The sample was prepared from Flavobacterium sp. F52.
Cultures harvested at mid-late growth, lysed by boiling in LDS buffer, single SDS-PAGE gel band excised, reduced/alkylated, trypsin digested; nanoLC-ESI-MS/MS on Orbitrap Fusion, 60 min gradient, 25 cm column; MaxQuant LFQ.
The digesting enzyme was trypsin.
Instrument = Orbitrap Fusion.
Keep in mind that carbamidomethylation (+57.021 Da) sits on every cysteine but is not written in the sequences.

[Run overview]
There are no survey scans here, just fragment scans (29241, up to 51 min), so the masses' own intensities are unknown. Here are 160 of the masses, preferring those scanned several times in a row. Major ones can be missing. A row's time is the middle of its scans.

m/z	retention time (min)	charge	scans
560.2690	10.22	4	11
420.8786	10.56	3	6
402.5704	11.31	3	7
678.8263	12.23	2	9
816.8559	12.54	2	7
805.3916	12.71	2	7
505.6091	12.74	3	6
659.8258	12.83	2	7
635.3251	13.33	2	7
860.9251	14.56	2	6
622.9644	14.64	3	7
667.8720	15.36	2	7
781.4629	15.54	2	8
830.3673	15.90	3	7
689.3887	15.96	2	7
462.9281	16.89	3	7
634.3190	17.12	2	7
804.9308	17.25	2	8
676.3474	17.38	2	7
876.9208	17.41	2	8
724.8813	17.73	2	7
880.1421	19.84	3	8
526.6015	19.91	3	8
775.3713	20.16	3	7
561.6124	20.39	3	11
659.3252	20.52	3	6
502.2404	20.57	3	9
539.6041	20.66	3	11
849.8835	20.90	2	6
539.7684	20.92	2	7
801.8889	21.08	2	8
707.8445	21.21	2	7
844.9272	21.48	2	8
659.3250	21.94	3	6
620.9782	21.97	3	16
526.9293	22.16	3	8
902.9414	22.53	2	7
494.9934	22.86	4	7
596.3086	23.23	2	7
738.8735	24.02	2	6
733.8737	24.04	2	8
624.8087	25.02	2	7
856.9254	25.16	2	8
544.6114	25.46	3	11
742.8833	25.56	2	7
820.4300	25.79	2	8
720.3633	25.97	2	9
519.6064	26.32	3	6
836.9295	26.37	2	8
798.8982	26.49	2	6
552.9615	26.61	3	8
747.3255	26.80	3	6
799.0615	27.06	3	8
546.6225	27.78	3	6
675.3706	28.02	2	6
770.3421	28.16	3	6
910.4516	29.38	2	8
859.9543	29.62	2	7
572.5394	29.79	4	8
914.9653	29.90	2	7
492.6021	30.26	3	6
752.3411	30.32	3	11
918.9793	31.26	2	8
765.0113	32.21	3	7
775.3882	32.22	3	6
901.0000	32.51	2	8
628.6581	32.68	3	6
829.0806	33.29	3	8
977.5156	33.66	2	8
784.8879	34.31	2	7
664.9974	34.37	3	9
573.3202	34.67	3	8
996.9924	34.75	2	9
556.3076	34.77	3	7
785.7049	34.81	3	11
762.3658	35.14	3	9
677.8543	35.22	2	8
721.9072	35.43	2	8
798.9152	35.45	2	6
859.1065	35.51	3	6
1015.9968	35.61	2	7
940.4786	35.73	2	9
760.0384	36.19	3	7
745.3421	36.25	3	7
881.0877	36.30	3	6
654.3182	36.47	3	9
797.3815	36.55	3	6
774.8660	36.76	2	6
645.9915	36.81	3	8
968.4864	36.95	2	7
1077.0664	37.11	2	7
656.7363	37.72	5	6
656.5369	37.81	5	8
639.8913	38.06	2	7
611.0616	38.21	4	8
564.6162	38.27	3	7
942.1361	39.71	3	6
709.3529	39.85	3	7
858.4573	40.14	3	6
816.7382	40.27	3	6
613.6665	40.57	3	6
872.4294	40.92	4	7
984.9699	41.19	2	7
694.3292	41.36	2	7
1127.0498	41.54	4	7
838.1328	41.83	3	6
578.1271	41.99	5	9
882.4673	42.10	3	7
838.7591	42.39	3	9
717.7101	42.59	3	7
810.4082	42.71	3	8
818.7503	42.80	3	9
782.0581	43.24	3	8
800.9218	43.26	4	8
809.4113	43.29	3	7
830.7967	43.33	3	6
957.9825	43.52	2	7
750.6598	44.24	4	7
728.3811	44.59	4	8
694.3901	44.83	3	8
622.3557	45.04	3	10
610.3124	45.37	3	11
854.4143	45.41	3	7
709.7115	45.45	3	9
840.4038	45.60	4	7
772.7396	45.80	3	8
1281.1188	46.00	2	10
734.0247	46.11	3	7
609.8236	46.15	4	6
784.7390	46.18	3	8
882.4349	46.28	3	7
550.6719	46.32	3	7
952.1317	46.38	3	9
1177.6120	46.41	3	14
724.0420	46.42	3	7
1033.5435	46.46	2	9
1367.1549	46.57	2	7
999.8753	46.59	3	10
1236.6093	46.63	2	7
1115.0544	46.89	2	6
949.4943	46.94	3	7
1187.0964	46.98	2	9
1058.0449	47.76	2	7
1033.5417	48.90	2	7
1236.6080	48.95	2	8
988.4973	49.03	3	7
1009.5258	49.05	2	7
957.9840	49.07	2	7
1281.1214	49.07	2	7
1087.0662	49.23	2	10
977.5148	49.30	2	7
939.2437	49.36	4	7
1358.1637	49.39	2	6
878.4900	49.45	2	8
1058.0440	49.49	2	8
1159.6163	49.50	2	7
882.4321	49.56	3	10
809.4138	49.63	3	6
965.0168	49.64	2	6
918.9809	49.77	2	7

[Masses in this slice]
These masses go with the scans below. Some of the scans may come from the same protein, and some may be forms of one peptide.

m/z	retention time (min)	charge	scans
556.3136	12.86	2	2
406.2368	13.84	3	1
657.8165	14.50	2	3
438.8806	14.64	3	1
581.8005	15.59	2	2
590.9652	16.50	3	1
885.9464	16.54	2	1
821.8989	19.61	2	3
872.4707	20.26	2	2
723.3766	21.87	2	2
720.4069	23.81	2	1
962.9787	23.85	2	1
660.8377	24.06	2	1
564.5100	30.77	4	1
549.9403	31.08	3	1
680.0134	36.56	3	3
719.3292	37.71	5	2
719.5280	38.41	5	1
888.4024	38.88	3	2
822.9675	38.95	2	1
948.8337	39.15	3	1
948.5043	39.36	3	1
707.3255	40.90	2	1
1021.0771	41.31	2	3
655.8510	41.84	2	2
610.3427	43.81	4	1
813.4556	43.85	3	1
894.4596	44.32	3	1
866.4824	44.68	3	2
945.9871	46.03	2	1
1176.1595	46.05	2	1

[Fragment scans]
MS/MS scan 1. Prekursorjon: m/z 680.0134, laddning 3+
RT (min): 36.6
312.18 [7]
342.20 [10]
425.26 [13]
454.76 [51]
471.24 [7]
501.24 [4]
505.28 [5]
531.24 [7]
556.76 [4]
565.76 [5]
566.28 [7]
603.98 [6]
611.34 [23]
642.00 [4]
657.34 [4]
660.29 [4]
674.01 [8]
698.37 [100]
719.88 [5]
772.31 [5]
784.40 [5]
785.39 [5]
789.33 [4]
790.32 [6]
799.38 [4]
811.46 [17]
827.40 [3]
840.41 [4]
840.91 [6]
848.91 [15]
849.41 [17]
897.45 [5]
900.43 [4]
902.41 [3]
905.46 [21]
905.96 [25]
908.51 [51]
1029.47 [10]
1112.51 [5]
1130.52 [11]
Fragment matches: y2+ +HR 312.18 | y3+ +L 425.26 | y4+ +W 611.34 | y5+ +S 698.37 | y6+ +I 811.46 | y7+ +P 908.51 | y7++ 454.76 | y8++ +T 505.28 | y12++ 719.88 | y13++ +E 784.40 | y14++ +E 848.91 | y14+++ 566.28 | y15++ +I 905.46 | y15+++ 603.98 | b3+ +DLI 342.20 | b4+ +E 471.24 | b7+ +EKG 785.39 | b8+ +D 900.43 | b9+ +E 1029.47 | b10+ +T 1130.52 | b10++ 565.76 | y14-NH3++ 840.41 | b10-H2O+ 1112.51 | b10-H2O++ 556.76 | prec-H2O+++ 674.01 | y14-NH3++ M+1 840.91 | y14++ M+1 849.41 | y15++ M+1 905.96
Match: DLIEEKGDETPISWLHR (99%)

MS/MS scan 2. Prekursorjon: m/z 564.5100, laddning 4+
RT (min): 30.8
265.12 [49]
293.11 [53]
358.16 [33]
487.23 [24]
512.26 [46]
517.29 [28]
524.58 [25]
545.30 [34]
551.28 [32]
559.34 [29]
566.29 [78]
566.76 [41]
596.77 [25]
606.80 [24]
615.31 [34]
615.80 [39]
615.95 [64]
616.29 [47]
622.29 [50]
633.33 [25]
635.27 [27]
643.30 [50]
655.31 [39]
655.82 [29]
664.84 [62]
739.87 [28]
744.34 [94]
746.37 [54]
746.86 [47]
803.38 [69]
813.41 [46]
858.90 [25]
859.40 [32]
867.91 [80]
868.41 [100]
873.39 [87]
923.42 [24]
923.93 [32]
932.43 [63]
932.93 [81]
Fragment matches: y4+ 512.26 | y5+ +M 643.30 | y6+ +T 744.34 | y7+ +E 873.39 | y10++ +EKV 615.31 | y11++ +V 664.84 | y12++ +Y 746.37 | y13++ +N 803.38 | y14++ +E 867.91 | y15++ +E 932.43 | b2+ +YE 293.11 | y10-NH3++ 606.80 | y11-H2O++ 655.82 | y14-H2O++ 858.90 | y14-NH3++ 859.40 | y15-H2O++ 923.42 | y15-NH3++ 923.93 | a2+ 265.12 | internal-EVE 358.16 | y14++ M+1 868.41 | y15++ M+1 932.93
Match: YEVEENYVEKVETMEHAR (99%)

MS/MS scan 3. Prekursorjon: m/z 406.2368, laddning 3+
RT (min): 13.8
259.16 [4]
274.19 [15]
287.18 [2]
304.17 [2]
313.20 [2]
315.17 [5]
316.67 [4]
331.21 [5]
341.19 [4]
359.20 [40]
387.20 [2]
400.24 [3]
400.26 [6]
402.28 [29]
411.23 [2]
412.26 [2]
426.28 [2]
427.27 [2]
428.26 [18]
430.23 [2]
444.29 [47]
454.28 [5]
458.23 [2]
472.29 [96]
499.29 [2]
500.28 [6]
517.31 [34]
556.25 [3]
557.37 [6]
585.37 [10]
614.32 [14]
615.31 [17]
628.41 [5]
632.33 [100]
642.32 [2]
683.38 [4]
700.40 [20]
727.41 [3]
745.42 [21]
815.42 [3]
Fragment matches: y2+ +VR 274.19 | y3+ +K 402.28 | y4+ +D 517.31 | y4++ 259.16 | y5+ +D 632.33 | y5++ 316.67 | y6+ +I 745.42 | b3+ +RTT 359.20 | b4+ +L 472.29 | b5+ +I 585.37 | b6+ +D 700.40 | b7+ +D 815.42 | y4-H2O+ 499.29 | y4-NH3+ 500.28 | y5-H2O+ 614.32 | y5-NH3+ 615.31 | y6-H2O+ 727.41 | b3-H2O+ 341.19 | b4-H2O+ 454.28 | b6-NH3+ 683.38 | a3+ 331.21 | a4+ 444.29 | a5+ 557.37 | prec-H2O+++ 400.24
Match: RTTLIDDKVR (99%)
Protein: Formylglycine-generating sulfatase enzyme (BB050_01059, A0AAC9D035, Flavobacterium anhuiense)

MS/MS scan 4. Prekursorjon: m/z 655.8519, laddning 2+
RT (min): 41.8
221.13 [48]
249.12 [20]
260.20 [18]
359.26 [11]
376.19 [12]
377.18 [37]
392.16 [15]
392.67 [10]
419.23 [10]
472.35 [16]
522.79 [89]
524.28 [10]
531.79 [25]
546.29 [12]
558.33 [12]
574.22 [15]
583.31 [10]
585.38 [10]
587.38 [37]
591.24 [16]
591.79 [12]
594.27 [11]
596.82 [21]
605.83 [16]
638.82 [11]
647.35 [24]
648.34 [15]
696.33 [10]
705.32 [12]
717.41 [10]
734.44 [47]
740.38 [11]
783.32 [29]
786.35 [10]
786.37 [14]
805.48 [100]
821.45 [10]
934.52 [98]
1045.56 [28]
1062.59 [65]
Fragment matches: y2+ +LK 260.20 | y3+ +V 359.26 | y4+ +L 472.35 | y5+ +D 587.38 | y6+ +F 734.44 | y7+ +A 805.48 | y8+ +E 934.52 | y9+ +Q 1062.59 | y9++ 531.79 | b2+ +TF 249.12 | b3+ +Q 377.18 | y6-NH3+ 717.41 | y9-NH3+ 1045.56 | y9-H2O++ 522.79 | y10-NH3++ 596.82
Match: TFQEAFDLVLK (99%)
Protein: Vitamin K epoxide reductase family protein (SAMN02927916_0641, A0ABY0L8G7, Flavobacterium anhuiense)

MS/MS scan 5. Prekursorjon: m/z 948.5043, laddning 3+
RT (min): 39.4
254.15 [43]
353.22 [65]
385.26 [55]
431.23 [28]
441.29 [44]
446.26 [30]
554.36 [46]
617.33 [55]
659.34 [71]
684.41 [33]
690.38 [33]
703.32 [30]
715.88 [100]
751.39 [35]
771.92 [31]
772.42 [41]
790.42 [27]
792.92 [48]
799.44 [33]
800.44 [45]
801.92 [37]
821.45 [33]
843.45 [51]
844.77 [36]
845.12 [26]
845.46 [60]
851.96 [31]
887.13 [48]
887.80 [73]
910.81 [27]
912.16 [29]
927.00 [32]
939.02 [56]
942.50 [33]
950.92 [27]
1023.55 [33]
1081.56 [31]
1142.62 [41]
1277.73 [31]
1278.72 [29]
Fragment matches: y3+ +PIR 385.26 | y6+ +NGK 684.41 | y7+ +D 799.44 | y10+ +ETI 1142.62 | y15++ 845.46 | y18++ +NLE 1023.55 | y23+++ 887.13 | y24+++ +A 910.81 | b4+ 441.29 | b5+ +I 554.36 | b11++ 659.34 | b12++ +I 715.88 | b13++ +A 751.39 | b14++ +T 801.92 | b14-H2O++ 792.92 | prec-H2O+++ 942.50
Match: IAQKIEDNLEYIATVETIDNGKPIR (99%)

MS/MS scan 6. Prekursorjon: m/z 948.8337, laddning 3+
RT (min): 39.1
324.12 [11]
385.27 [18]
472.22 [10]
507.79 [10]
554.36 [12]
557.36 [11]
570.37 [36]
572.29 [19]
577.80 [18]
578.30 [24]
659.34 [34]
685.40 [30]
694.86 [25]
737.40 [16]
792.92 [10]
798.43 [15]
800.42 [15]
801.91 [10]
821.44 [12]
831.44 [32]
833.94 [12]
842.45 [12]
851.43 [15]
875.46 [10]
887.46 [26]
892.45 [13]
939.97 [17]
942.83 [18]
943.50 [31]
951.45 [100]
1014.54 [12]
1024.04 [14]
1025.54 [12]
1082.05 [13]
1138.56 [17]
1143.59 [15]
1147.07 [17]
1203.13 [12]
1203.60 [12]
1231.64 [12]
Compared with scan 5, this peptide measures about 0.99 Da heavier. Recurring here: that scan's b5+, b11++ and b14++. Shifted by that mass, divided by the ion's charge: that scan's y6+ to 685.40, y7+ to 800.42, y10+ to 1143.59, y18++ to 1024.04, y23+++ to 887.46.
Fragment matches: y5+ 570.37 | y6+ +N[Deamidated] 685.40 | y7+ +D 800.42 | y9++ +TI 507.79 | y10+ +E 1143.59 | y10++ 572.29 | y18++ 1024.04 | y23+++ 887.46 | b5+ 554.36 | b7+ +ED 798.43 | b9+ +NL 1025.54 | b10++ +E 577.80 | b11++ +Y 659.34 | b14++ +IAT 801.91 | b14-H2O++ 792.92 | b15-H2O++ 842.45 | b18-NH3++ 1014.54 | prec-H2O+++ 942.83 | b10++ M+1 578.30
Match: IAQKIEDNLEYIATVETIDN[Deamidated]GKPIR (90%)

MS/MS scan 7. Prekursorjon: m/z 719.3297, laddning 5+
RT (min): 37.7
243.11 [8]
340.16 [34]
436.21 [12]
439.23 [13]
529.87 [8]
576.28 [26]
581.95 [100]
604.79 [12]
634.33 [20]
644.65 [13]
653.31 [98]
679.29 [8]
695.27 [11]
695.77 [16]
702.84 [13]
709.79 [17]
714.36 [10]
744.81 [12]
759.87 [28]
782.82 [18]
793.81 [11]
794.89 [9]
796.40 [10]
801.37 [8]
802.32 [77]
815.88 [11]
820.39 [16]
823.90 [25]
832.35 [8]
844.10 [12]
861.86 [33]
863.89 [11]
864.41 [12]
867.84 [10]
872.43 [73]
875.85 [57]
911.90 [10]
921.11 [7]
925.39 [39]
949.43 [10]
Fragment matches: y5+ 634.33 | y7+ +GE 820.39 | y8+ +E 949.43 | y10++ +MK 604.79 | y11++ +P 653.31 | y12++ +V 702.84 | y13++ +N 759.87 | y14++ +Q 823.90 | y15++ +P 872.43 | y15+++ 581.95 | b11++ 695.27 | b12++ +V 744.81 | b13++ +D 802.32 | b14++ +F 875.85 | b15++ +V 925.39 | b13-NH3++ 793.81 | internal-QN 243.11 | internal-PQN 340.16 | internal-VPQN 439.23 | b11++ M+1 695.77
Match: WPYDYSNPNHDVDFVPQNVPMKEGEEVLHH (90%)
Protein: Cytochrome c oxidase subunit 1 (coxN, A0A1G5AK85, Flavobacterium anhuiense)

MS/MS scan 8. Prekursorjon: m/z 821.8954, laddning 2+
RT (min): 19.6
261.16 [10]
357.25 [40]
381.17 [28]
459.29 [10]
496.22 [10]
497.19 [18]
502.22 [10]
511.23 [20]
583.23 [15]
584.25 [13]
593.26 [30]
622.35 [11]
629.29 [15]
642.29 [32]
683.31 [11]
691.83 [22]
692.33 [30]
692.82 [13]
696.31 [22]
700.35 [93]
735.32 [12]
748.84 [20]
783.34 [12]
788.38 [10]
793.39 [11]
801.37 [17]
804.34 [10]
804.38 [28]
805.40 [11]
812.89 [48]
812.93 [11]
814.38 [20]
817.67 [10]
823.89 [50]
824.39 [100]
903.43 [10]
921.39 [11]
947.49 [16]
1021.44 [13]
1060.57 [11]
Fragment matches: y2+ +NK 261.16 | y4+ +VV 459.29 | y5+ +Y 622.35 | y8+ +SHT 947.49 | y9+ +I 1060.57 | y12++ +HDS 700.35 | y13++ +W 793.39 | b3+ +GWH 381.17 | b5+ +DS 583.23 | b6+ +I 696.31 | b7+ +S 783.34 | b9+ +HT 1021.44 | b9++ 511.23 | b11++ +YV 642.29 | b12++ +V 691.83 | b13++ +N 748.84 | b9-H2O++ 502.22 | prec-H2O++ 812.89 | b12++ M+1 692.33
Match: GWHDSISHTYVVNK (60%); else GWHDSLSHTYVVNK (25%)
Protein: RDD family protein (BB050_01120, A0AAC9GH98, Flavobacterium anhuiense)

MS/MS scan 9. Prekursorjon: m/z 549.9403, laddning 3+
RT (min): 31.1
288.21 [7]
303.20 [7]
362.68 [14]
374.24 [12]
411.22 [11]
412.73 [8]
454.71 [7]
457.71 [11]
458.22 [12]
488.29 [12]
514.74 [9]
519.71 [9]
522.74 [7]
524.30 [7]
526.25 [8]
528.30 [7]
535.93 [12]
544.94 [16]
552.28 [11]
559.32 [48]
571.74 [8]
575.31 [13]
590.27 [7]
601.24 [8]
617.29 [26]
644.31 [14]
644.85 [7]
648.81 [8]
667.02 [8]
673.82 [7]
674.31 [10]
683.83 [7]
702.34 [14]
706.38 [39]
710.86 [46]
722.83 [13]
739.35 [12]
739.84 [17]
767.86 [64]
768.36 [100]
Fragment matches: y3+ +GVK 303.20 | y4+ +A 374.24 | y5+ +N 488.29 | y6+ +A 559.32 | y7+ +F 706.38 | y12++ 617.29 | y13++ +L 673.82 | y14++ +M 739.35 | y15++ +G 767.86 | b7++ 362.68 | y14++ M+1 739.84 | y15++ M+1 768.36
Match: IGMLHGN[Deamidated]SMFANAGVK (85%)

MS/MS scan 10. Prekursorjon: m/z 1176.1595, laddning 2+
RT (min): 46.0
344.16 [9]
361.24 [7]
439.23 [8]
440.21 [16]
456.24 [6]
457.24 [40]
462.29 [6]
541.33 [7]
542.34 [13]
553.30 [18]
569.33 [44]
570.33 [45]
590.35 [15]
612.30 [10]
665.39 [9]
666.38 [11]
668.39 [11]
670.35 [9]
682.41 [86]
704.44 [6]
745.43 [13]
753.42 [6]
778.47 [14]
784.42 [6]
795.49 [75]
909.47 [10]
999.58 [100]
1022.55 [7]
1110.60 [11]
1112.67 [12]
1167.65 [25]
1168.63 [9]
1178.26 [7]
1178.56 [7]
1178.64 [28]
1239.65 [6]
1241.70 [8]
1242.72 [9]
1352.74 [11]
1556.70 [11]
Fragment matches: y3+ +TLK 361.24 | y4+ +T 462.29 | y5+ +Q 590.35 | y9+ 999.58 | y10+ +I 1112.67 | y11+ +E 1241.70 | b3+ +QNT 344.16 | b4+ +I 457.24 | b5+ +I 570.33 | b10+ 1110.60 | b11+ +E 1239.65 | b12+ +I 1352.74 | b4-H2O+ 439.23 | b4-NH3+ 440.21 | b5-NH3+ 553.30 | b6-H2O+ 665.39 | b6-NH3+ 666.38 | b8-NH3+ 909.47 | b9-NH3+ 1022.55 | prec-NH3++ 1167.65 | y11+ M+1 1242.72
Match: QNTIILNELAEIPQALQTTLK (90%)

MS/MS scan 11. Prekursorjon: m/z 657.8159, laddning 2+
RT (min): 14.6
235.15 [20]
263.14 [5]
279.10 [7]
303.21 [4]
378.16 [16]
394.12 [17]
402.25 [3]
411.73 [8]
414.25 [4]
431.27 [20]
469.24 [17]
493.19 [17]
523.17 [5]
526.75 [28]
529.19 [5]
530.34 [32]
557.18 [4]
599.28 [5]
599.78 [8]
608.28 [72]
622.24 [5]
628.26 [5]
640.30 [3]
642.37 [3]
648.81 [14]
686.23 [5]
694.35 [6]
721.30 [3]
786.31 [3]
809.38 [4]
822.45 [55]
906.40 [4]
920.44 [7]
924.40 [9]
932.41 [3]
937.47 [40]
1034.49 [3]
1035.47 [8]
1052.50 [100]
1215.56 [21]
Fragment matches: y2+ +RK 303.21 | y3+ +Q 431.27 | y4+ +V 530.34 | y6+ +YE 822.45 | y6++ 411.73 | y7+ +D 937.47 | y7++ 469.24 | y8+ +D 1052.50 | y8++ 526.75 | y9+ +Y 1215.56 | y9++ 608.28 | b2+ +VY 263.14 | b3+ +D 378.16 | b4+ +D 493.19 | y3-NH3+ 414.25 | y7-NH3+ 920.44 | y8-H2O+ 1034.49 | y8-NH3+ 1035.47 | y9-H2O++ 599.28 | y9-NH3++ 599.78 | a2+ 235.15 | prec-H2O++ 648.81 | internal-YD 279.10 | internal-YDD 394.12 | internal-DDYE 523.17
Match: VYDDYEVQRK (99%)

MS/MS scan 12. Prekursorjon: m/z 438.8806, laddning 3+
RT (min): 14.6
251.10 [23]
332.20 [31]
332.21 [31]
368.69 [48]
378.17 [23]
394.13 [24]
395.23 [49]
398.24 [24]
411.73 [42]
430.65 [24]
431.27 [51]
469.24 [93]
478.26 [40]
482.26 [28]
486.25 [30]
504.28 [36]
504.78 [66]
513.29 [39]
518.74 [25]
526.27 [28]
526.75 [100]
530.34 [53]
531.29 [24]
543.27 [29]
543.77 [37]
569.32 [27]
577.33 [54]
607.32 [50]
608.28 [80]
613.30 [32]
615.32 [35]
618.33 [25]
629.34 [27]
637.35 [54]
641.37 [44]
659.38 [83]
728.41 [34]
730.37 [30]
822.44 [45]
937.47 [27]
Same neutral mass as scan 11, in a different charge state and at about the same time. The peaks in common include that scan's y3+, y4+, y6+, y6++, y7+, y7++, y8++ and y9++.
Fragment matches: y3+ +QRK 431.27 | y4+ +V 530.34 | y5+ +E 659.38 | y6+ +Y 822.44 | y6++ 411.73 | y7+ +D 937.47 | y7++ 469.24 | y8++ +D 526.75 | y9++ +Y 608.28 | b3+ +VYD 378.17 | y5-H2O+ 641.37 | internal-YDD 394.13
Match: VYDDYEVQRK (99%)

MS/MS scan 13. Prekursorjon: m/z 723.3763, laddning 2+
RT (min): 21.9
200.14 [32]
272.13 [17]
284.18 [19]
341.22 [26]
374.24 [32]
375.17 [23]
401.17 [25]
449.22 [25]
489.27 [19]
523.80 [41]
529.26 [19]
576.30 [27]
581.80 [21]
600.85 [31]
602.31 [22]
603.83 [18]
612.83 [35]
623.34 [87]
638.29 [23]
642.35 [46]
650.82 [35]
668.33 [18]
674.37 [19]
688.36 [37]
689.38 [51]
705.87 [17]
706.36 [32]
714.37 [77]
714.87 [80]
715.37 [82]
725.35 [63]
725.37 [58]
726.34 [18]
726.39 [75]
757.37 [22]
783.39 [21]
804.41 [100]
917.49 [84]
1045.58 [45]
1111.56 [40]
Fragment matches: y3+ +NIK 374.24 | y4+ +D 489.27 | y5+ +S 576.30 | y6+ +L 689.38 | y7+ +D 804.41 | y8+ +L 917.49 | y9+ +K 1045.58 | y11++ +AE 623.34 | b3+ +AEA 272.13 | b4+ +E 401.17 | b5+ +K 529.26 | b6+ +L 642.35 | b7+ +D 757.37 | prec-H2O++ 714.37 | prec-NH3++ 714.87
Match: AEAEKLDLSDNIK (99%)

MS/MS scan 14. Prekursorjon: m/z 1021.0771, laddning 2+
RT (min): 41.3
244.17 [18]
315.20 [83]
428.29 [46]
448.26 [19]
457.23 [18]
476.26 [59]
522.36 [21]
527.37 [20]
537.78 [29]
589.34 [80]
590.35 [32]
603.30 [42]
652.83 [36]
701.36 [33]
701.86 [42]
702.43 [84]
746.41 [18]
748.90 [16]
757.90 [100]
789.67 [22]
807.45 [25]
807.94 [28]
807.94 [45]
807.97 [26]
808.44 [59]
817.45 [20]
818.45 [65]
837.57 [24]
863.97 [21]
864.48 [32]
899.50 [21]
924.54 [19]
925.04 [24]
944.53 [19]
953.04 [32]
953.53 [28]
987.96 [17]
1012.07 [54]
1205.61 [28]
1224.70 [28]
Fragment matches: y2+ +PK 244.17 | y3+ +A 315.20 | y4+ +I 428.29 | y11+ 1224.70 | b5+ 476.26 | b6+ +L 589.34 | b7+ +I 702.43 | b8+ +D 817.45 | b10++ +EQ 537.78 | b11+ +M 1205.61 | b11++ 603.30 | b13++ +PV 701.36 | b14++ +I 757.90 | b15++ +V 807.45 | b16++ +I 863.97 | b17++ +A 899.50 | b14-H2O++ 748.90 | a5+ 448.26 | prec-H2O++ 1012.07 | b13++ M+1 701.86 | b15++ M+1 807.94 | b15++ M+2 808.44 | b16++ M+1 864.48
Match: HGPIALIDEQMPVIVIAPK (99%)
Protein: a variant or close relative of Glutamine--fructose-6-phosphate aminotransferase [isomerizing] (glmS, A0A444VX27, Flavobacterium anhuiense)

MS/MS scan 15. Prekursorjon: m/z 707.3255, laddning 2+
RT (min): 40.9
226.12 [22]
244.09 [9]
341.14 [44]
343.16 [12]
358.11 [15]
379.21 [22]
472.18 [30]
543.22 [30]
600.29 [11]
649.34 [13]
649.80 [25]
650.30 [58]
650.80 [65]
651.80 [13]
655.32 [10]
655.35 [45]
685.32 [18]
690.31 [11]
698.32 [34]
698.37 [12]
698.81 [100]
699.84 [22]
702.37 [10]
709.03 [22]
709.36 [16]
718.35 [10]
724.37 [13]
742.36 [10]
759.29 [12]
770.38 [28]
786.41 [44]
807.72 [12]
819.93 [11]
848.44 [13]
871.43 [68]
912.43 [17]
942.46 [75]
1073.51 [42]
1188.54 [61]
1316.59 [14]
Fragment matches: y3+ +GFR 379.21 | y5+ +YI 655.35 | y6+ +D 770.38 | y7+ +T 871.43 | y8+ +A 942.46 | y9+ +M 1073.51 | y10+ +D 1188.54 | y11+ +Q 1316.59 | b2+ +PQ 226.12 | b3+ +D 341.14 | b4+ +M 472.18 | b5+ +A 543.22 | b7+ +TD 759.29 | y11-H2O++ 649.80 | prec-H2O++ 698.32 | prec-NH3++ 698.81 | internal-QD 244.09
Match: PQDMATDYIGFR (99%)
Protein: Formylglycine-generating sulfatase enzyme (BB050_01059, A0AAC9D035, Flavobacterium anhuiense)

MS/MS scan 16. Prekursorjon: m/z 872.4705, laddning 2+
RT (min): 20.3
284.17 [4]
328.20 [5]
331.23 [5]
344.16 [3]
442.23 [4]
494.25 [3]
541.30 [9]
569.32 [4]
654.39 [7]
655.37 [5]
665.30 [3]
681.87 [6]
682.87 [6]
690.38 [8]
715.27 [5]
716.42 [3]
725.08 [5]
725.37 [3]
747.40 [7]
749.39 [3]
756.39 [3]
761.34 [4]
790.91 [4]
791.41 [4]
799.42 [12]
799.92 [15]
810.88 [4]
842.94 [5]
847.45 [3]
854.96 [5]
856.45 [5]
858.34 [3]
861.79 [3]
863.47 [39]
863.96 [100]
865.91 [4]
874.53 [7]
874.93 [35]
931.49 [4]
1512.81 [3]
Fragment matches: y8+ 931.49 | b3+ +QKA 328.20 | b10++ 569.32 | b12++ +LE 690.38 | b14++ +MS 799.42 | y14-NH3++ 799.92 | b12-NH3++ 681.87 | b13-NH3++ 747.40 | b14-NH3++ 790.91 | prec-H2O++ 863.47 | prec-NH3++ 863.96 | b14-NH3++ M+1 791.41
Match: QKAESLRPQVLEMSK (90%)

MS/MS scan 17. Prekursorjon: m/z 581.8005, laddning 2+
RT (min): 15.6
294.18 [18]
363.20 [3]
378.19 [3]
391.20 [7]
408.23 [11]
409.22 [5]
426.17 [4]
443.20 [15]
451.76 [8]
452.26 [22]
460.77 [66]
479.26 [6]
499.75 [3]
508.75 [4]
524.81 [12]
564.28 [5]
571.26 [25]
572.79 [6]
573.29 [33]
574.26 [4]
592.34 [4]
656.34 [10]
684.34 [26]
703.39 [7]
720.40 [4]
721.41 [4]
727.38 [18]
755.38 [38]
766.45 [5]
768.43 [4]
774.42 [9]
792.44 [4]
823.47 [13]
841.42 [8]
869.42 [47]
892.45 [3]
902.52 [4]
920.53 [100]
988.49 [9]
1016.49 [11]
Fragment matches: y2+ +FK 294.18 | y3+ +N 408.23 | y4+ +A 479.26 | y5+ +L 592.34 | y6+ +Q 720.40 | y8+ +GD 892.45 | b4+ 443.20 | b5+ +Q 571.26 | b6+ +L 684.34 | b7+ +A 755.38 | b7++ 378.19 | b8+ +N 869.42 | b9+ +F 1016.49 | b9++ 508.75 | y3-NH3+ 391.20 | b4-NH3+ 426.17 | a6+ 656.34 | a7+ 727.38 | a8+ 841.42 | a9+ 988.49 | prec-H2O++ 572.79 | prec-NH3++ 573.29
Match: NRGDQLANFK (99%)
Protein: Formylglycine-generating sulfatase enzyme (BB050_01059, A0AAC9D035, Flavobacterium anhuiense)

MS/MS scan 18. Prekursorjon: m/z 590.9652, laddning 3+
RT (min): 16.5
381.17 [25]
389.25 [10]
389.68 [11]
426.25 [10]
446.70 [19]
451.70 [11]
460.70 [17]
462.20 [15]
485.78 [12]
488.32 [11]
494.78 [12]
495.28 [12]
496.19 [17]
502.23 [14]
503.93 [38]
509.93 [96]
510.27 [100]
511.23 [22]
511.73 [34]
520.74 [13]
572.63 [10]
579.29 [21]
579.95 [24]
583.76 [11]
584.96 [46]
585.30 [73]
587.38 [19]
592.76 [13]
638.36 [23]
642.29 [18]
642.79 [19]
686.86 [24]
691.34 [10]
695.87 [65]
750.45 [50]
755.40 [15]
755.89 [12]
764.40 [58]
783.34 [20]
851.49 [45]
Fragment matches: y3+ +NKK 389.25 | y4+ +V 488.32 | y5+ +V 587.38 | y6+ +Y 750.45 | y7+ +T 851.49 | y7++ 426.25 | y8++ +H 494.78 | y11++ +SIS 638.36 | y12++ +D 695.87 | y13++ +H 764.40 | y13+++ 509.93 | b3+ +GWH 381.17 | b4+ +D 496.19 | b7+ +SIS 783.34 | b8++ +H 460.70 | b9++ +T 511.23 | b10++ +Y 592.76 | b11++ +V 642.29 | y8-H2O++ 485.78 | y12-H2O++ 686.86 | y13-H2O++ 755.40 | y13-NH3++ 755.89 | b8-H2O++ 451.70 | b9-H2O++ 502.23 | b10-H2O++ 583.76 | prec-H2O+++ 584.96 | prec-NH3+++ 585.30 | y8++ M+1 495.28 | y13+++ M+1 510.27 | b11++ M+1 642.79
Match: GWHDSISHTYVVNKK (70%); else GWHDSLSHTYVVNKK (30%)
Protein: RDD family protein (BB050_01120, A0AAC9GH98, Flavobacterium anhuiense)

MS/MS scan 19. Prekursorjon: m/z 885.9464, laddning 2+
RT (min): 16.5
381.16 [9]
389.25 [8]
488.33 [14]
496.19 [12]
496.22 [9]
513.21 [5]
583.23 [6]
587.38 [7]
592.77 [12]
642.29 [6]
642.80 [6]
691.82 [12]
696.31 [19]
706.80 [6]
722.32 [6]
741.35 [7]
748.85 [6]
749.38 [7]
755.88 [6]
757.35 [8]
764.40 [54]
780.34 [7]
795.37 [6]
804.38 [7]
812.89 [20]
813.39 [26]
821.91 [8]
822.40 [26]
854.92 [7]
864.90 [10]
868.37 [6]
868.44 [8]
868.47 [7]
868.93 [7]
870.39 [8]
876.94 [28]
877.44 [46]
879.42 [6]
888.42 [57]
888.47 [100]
Fragment matches: y3+ +NKK 389.25 | y4+ +V 488.33 | y5+ +V 587.38 | y13++ 764.40 | b3+ +GWH 381.16 | b4+ +D 496.19 | b5+ +S 583.23 | b6+ +I 696.31 | b10++ 592.77 | b11++ +V 642.29 | b12++ +V 691.82 | b13++ +N 748.85 | b14++ +K 812.89 | y13-NH3++ 755.88 | b14-NH3++ 804.38 | prec-H2O++ 876.94 | prec-NH3++ 877.44 | b11++ M+1 642.80 | b14++ M+1 813.39
Match: GWHDSISHTYVVNKK (70%); else GWHDSLSHTYVVNKK (30%)
Protein: RDD family protein (BB050_01120, A0AAC9GH98, Flavobacterium anhuiense)

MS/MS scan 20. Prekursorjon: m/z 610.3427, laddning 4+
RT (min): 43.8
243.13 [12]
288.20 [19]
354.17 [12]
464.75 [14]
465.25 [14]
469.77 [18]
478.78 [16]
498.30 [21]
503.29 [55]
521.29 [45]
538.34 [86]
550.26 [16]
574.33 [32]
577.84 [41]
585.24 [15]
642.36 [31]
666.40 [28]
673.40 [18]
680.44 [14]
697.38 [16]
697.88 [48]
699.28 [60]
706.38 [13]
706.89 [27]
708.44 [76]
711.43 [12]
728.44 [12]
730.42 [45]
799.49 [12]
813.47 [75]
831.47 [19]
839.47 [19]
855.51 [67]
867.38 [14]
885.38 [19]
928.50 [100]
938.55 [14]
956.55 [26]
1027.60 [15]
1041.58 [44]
Fragment matches: y2+ +IR 288.20 | y4+ +HL 538.34 | y5+ +Q 666.40 | y6+ +F 813.47 | y7+ +D 928.50 | y7++ 464.75 | y8+ +I 1041.58 | y8++ 521.29 | y9++ +I 577.84 | y10++ +E 642.36 | y11++ +Q 706.38 | b4+ 498.30 | b6+ +PL 708.44 | b7+ +F 855.51 | b8+ +T 956.55 | b8++ 478.78 | b9+ +A 1027.60 | y11-H2O++ 697.38 | y11-NH3++ 697.88 | b8-H2O+ 938.55 | b8-H2O++ 469.77 | a6+ 680.44 | internal-EI 243.13 | y7++ M+1 465.25
Match: VEIRPLFTAQEIIDFQHLIR (99%)

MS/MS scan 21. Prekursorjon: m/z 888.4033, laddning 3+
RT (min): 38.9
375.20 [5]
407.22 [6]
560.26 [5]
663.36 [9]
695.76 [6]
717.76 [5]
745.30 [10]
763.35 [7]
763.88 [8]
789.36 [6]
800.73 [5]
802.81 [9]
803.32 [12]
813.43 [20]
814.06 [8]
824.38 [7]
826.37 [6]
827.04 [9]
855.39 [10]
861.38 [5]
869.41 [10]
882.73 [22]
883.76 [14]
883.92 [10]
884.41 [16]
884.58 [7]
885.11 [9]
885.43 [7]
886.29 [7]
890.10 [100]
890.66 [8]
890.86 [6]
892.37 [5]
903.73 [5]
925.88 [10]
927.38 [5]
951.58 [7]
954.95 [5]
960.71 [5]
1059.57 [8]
Fragment matches: y3+ +PMK 375.20 | y7+ 813.43 | y7++ 407.22 | y9+ +FV 1059.57 | y15++ 869.41 | y21+++ 826.37 | b11++ 695.76 | b12++ +V 745.30 | b13++ +D 802.81 | b15++ +FV 925.88 | prec-NH3+++ 882.73 | b13++ M+1 803.32
Match: WPYDYSNPN[Deamidated]HDVDFVPQNVPMK (45%); else WPYDYSN[Deamidated]PNHDVDFVPQNVPMK (5%)
Protein: Cytochrome c oxidase subunit 1 (coxN, A0A1G5AK85, Flavobacterium anhuiense), if the peptide is right

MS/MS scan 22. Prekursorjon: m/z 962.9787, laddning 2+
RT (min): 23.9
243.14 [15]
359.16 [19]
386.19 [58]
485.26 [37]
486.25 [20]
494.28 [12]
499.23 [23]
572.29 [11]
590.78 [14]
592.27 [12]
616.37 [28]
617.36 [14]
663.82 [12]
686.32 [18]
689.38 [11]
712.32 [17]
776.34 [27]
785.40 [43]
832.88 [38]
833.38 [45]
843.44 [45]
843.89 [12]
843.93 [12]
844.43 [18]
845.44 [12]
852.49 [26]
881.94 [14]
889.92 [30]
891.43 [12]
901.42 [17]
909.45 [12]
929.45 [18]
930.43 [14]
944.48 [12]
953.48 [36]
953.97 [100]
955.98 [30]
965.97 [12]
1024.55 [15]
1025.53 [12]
Fragment matches: none
Match: no peptide assigned

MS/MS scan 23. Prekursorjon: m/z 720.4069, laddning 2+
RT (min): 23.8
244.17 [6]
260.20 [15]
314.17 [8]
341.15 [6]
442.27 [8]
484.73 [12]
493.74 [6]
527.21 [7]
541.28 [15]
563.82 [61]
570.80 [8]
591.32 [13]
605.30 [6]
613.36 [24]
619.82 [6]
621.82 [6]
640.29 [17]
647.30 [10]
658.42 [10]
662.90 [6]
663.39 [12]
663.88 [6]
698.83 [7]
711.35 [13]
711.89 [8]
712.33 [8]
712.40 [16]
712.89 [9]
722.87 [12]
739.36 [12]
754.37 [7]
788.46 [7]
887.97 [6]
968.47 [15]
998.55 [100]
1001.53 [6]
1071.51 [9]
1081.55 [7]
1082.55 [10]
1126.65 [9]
Fragment matches: y2+ +IK 260.20 | y6+ 658.42 | y9+ +PNE 998.55 | y10+ +K 1126.65 | y10++ 563.82 | y11++ +V 613.36 | y12++ +V 662.90 | b3+ +DVV 314.17 | b4+ +K 442.27 | b9+ 968.47 | b9++ 484.73 | b10+ +I 1081.55 | b10++ 541.28 | prec-NH3++ 711.89 | internal-PNEGEI 640.29
Match: DVVKPNEGEIVIK (99%)

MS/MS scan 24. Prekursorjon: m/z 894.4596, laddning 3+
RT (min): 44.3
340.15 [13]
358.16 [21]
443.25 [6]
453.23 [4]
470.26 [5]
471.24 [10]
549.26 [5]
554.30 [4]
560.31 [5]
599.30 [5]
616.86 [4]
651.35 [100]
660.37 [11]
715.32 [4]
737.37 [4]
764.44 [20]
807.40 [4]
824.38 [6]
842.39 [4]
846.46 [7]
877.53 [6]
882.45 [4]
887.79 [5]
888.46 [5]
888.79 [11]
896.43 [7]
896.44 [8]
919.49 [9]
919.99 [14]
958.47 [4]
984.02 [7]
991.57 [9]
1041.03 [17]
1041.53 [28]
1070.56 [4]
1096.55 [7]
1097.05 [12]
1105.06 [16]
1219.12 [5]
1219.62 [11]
Fragment matches: none
Match: unidentified
Several fragments fit a peptide of similar m/z: ELDLQNEFEEISIQNLIPEHLR/3 at m/z 893.79, with b3+ 358.16 | b4+ 471.24 | b5+ 599.30 | y5+ 651.35 | y6+ 764.44 | b7+ 842.39 | y7+ 877.53 | y8+ 991.57

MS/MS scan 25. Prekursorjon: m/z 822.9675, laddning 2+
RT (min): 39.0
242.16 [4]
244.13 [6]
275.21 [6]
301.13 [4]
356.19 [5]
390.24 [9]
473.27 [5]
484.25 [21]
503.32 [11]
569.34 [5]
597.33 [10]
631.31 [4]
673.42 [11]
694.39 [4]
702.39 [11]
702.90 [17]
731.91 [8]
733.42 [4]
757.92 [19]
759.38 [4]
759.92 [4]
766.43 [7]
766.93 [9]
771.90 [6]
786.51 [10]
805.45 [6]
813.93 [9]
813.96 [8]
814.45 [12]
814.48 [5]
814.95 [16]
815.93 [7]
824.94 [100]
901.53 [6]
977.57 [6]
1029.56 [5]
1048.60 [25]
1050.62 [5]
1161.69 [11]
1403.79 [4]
Fragment matches: y2+ +KK 275.21 | y3+ +D 390.24 | y4+ +I 503.32 | y6+ +GI 673.42 | y7+ +L 786.51 | y8+ +D 901.53 | y9+ +F 1048.60 | y10+ +L 1161.69 | y12+ +NQ 1403.79 | y12++ 702.39 | y13++ +Q 766.43 | b3+ +IQN 356.19 | b4+ +Q 484.25 | b5+ +L 597.33 | y13-NH3++ 757.92 | a5+ 569.34 | prec-H2O++ 813.96 | prec-NH3++ 814.45 | y12++ M+1 702.90 | y13++ M+1 766.93 | prec-NH3++ M+1 814.95
Match: IQNQLFDLGIIDKK (99%)
Protein: NMT1/THI5 like protein (BB050_03749, A0AAC9GJY9, Flavobacterium anhuiense)

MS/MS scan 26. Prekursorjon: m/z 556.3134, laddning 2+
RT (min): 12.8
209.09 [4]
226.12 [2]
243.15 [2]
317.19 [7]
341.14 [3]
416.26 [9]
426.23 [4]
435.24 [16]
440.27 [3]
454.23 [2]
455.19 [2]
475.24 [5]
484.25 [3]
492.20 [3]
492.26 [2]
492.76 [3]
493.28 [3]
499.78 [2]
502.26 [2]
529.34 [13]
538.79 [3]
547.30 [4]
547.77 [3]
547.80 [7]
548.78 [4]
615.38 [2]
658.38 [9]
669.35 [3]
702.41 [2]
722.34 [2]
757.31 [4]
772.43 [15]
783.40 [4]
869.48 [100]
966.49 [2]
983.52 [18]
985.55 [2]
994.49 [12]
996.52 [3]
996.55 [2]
Fragment matches: y3+ +AAR 317.19 | y4+ +V 416.26 | y5+ +L 529.34 | y6+ +E 658.38 | y7+ +N 772.43 | y8+ +P 869.48 | y8++ 435.24 | y9+ +N 983.52 | y9++ 492.26 | b2+ +KN 243.15 | y8-H2O++ 426.23 | y9-NH3+ 966.49 | b2-NH3+ 226.12 | prec-NH3++ 547.80 | internal-PNE 341.14 | internal-PNEL 454.23
Match: KNPNELVAAR (50%); else KNPNEIVAAR (50%)
Protein: Glutamine--fructose-6-phosphate aminotransferase [isomerizing] (glmS, A0A444VX27, Flavobacterium anhuiense)

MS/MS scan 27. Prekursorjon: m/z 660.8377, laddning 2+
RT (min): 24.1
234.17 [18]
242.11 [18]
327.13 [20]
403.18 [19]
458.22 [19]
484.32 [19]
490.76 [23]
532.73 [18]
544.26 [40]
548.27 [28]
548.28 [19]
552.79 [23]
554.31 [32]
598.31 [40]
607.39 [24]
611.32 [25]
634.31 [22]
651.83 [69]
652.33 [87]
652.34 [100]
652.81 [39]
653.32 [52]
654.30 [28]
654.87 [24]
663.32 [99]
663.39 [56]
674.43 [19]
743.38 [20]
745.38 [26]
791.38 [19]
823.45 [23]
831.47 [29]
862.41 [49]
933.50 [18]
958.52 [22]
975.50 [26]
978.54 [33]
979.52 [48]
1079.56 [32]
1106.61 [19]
Fragment matches: none
Match: none found

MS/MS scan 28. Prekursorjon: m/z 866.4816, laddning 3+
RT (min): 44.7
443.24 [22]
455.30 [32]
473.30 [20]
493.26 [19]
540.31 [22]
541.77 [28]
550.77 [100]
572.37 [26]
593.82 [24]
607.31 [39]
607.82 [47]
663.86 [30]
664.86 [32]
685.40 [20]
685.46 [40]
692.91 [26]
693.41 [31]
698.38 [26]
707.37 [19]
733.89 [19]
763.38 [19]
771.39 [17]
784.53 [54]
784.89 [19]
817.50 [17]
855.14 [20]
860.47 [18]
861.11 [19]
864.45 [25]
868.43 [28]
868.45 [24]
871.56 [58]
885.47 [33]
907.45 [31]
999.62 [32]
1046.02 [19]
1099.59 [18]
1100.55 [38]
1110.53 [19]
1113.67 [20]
Fragment matches: y4+ 473.30 | y5+ +V 572.37 | y6+ +L 685.46 | y7+ +V 784.53 | y8+ +S 871.56 | y9+ +Q 999.62 | y10+ +N 1113.67 | y13++ +LSA 692.91 | b7+ 771.39 | b9++ +IT 493.26 | b10+ +D 1100.55 | b10++ 550.77 | b11++ +I 607.31 | b12++ +L 663.86 | b13++ +S 707.37 | b17++ 907.45 | y4-H2O+ 455.30 | b10-H2O++ 541.77 | b13-H2O++ 698.38 | b14-H2O++ 733.89 | prec-H2O+++ 860.47 | y13++ M+1 693.41
Match: EIDKDGIITDILSANQSVLVQVVK (99%)
Protein: Ribonuclease G (NU08_1130, A0A444W3L6, Flavobacterium anhuiense)

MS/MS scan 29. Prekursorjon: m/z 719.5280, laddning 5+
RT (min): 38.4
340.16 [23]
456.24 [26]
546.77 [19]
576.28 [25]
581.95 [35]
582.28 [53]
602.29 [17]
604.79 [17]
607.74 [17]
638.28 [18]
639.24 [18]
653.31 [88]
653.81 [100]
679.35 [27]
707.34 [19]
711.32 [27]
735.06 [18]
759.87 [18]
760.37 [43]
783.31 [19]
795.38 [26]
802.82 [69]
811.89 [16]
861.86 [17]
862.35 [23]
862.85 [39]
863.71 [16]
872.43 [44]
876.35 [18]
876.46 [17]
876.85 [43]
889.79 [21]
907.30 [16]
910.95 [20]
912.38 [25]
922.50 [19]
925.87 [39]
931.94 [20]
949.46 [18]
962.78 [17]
Fragment matches: y10++ 604.79 | y11++ +P 653.31 | y13++ +NV 759.87 | y15++ +PQ 872.43 | y15+++ 581.95 | b13++ 802.82 | b14++ +F 876.35 | b15++ +V 925.87 | internal-PQN 340.16 | y15+++ M+1 582.28 | y11++ M+1 653.81
Match: WPYDYSN[Deamidated]PNHDVDFVPQNVPMKEGEEVLHH (25%); else WPYDYSNPN[Deamidated]HDVDFVPQNVPMKEGEEVLHH (25%)
Protein: Cytochrome c oxidase subunit 1 (coxN, A0A1G5AK85, Flavobacterium anhuiense), if the peptide is right

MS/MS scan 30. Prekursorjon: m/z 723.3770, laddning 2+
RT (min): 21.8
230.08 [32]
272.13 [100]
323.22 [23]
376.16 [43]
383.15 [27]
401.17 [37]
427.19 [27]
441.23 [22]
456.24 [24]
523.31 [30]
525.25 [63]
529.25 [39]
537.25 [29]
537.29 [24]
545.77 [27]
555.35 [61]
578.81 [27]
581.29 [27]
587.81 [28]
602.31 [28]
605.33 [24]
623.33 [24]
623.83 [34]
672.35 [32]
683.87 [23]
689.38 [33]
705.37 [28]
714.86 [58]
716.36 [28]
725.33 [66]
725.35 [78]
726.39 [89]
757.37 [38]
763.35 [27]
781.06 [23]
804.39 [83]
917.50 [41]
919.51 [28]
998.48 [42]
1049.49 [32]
Same precursor as scan 13 and at about the same time. Shared peaks include that scan's b3+, b4+, b5+, b7+, y6+, y7+, y8+ and y11++.
Fragment matches: y6+ 689.38 | y7+ +D 804.39 | y8+ +L 917.50 | y10++ +EK 587.81 | y11++ +A 623.33 | b3+ +AEA 272.13 | b4+ +E 401.17 | b5+ +K 529.25 | b7+ +LD 757.37 | y6-NH3+ 672.35 | y10-H2O++ 578.81 | b4-H2O+ 383.15 | prec-NH3++ 714.86 | y11++ M+1 623.83
Match: AEAEKLDLSDNIK (99%)

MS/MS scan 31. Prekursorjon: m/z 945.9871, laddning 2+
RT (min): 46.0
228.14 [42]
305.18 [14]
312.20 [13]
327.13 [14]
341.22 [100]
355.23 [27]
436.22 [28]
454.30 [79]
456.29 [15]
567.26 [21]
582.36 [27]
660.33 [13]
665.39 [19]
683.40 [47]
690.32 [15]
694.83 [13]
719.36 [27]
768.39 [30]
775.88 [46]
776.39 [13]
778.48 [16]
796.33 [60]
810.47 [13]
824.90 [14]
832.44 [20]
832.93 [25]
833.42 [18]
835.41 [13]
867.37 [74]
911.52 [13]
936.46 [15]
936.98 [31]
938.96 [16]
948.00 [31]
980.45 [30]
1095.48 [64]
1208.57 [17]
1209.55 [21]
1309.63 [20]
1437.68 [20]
Fragment matches: y3+ +ASK 305.18 | y4+ +M 436.22 | y5+ +M 567.26 | y7+ +ND 796.33 | y8+ +A 867.37 | y9+ +L 980.45 | y10+ +D 1095.48 | y11+ +L 1208.57 | y12+ +T 1309.63 | y13+ +Q 1437.68 | y14++ +L 775.88 | b2+ +NI 228.14 | b3+ +I 341.22 | b4+ +L 454.30 | b5+ +Q 582.36 | b6+ +T 683.40 | b8+ +LD 911.52 | b6-H2O+ 665.39 | b7-H2O+ 778.48 | prec-H2O++ 936.98 | internal-ILQ 355.23
Match: NIILQTLDLANDMMASK (99%)

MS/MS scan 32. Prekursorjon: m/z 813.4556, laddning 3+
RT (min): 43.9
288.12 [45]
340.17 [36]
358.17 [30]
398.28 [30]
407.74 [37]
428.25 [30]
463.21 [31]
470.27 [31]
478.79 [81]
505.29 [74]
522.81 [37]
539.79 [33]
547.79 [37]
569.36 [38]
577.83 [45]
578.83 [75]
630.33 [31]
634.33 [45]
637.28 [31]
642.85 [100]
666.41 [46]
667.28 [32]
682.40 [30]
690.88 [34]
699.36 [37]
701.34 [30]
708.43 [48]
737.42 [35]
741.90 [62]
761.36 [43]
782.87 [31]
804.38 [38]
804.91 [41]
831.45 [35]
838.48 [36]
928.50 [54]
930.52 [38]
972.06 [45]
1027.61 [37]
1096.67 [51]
Same neutral mass as scan 20, in a different charge state and at about the same time. Shared peaks include scan 20's b6+, b9+, y5+, y7+ and y9++.
Fragment matches: y5+ 666.41 | y7+ +DF 928.50 | y9++ +II 577.83 | y12++ +AQE 741.90 | y18+++ 737.42 | b6+ 708.43 | b7++ +F 428.25 | b9+ +TA 1027.61 | b11++ +QE 642.85 | b7-NH3+ 838.48 | b8-NH3++ 470.27 | b9-H2O++ 505.29 | b11-NH3++ 634.33 | b12-NH3++ 690.88
Match: VEIRPLFTAQEIIDFQHLIR (90%)

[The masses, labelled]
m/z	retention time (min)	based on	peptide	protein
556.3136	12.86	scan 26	KNPNELVAAR (I or L uncertain)	glmS
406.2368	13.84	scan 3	RTTLIDDKVR	Formylglycine-generating sulfatase enzyme (A0AAC9D035)
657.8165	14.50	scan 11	VYDDYEVQRK	-
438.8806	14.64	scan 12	VYDDYEVQRK	-
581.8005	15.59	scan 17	NRGDQLANFK	Formylglycine-generating sulfatase enzyme (A0AAC9D035)
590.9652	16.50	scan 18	GWHDSISHTYVVNKK (I or L uncertain)	RDD family protein (A0AAC9GH98)
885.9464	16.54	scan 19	GWHDSISHTYVVNKK (I or L uncertain)	RDD family protein (A0AAC9GH98)
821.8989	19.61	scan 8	GWHDSISHTYVVNK (I or L uncertain)	RDD family protein (A0AAC9GH98)
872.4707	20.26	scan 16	QKAESLRPQVLEMSK	-
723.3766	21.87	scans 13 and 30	AEAEKLDLSDNIK	-
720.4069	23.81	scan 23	DVVKPNEGEIVIK	-
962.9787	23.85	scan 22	not assigned	-
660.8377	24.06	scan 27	not assigned	-
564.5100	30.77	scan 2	YEVEENYVEKVETMEHAR	-
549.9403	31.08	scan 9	IGMLHGN[Deamidated]SMFANAGVK	-
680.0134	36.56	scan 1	DLIEEKGDETPISWLHR	-
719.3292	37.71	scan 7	WPYDYSNPNHDVDFVPQNVPMKEGEEVLHH	coxN
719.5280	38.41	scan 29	WPYDYSN[Deamidated]PNHDVDFVPQNVPMKEGEEVLHH (only a guess)	coxN, if the peptide is right
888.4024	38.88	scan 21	WPYDYSNPN[Deamidated]HDVDFVPQNVPMK (only a guess)	coxN, if the peptide is right
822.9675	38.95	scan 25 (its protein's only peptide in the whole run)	IQNQLFDLGIIDKK	NMT1/THI5 like protein (A0AAC9GJY9) (rests on one peptide)
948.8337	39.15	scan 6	IAQKIEDNLEYIATVETIDN[Deamidated]GKPIR	-
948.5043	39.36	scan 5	IAQKIEDNLEYIATVETIDNGKPIR	-
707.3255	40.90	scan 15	PQDMATDYIGFR	Formylglycine-generating sulfatase enzyme (A0AAC9D035)
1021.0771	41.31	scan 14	HGPIALIDEQMPVIVIAPK	a variant or close relative of glmS
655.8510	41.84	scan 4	TFQEAFDLVLK	Vitamin K epoxide reductase family protein (A0ABY0L8G7)
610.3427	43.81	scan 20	VEIRPLFTAQEIIDFQHLIR	-
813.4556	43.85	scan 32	VEIRPLFTAQEIIDFQHLIR	-
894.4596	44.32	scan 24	not assigned	-
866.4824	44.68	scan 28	EIDKDGIITDILSANQSVLVQVVK	Ribonuclease G (A0A444W3L6)
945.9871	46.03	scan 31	NIILQTLDLANDMMASK	-
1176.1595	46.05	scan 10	QNTIILNELAEIPQALQTTLK	-

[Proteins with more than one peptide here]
- Scans 3, 15 and 17: 3 peptides of Formylglycine-generating sulfatase enzyme (BB050_01059, A0AAC9D035, Flavobacterium anhuiense). These scans cover residues 310-319, 500-509 and 532-543 of its 561 residues.
- Scans 8, 18 and 19: 2 peptides of RDD family protein (BB050_01120, A0AAC9GH98, Flavobacterium anhuiense). These scans cover residues 131-145 of its 166 residues.
- Scans 14 and 26: 2 peptides of Glutamine--fructose-6-phosphate aminotransferase [isomerizing] (glmS, A0A444VX27, Flavobacterium anhuiense) or of its close relatives.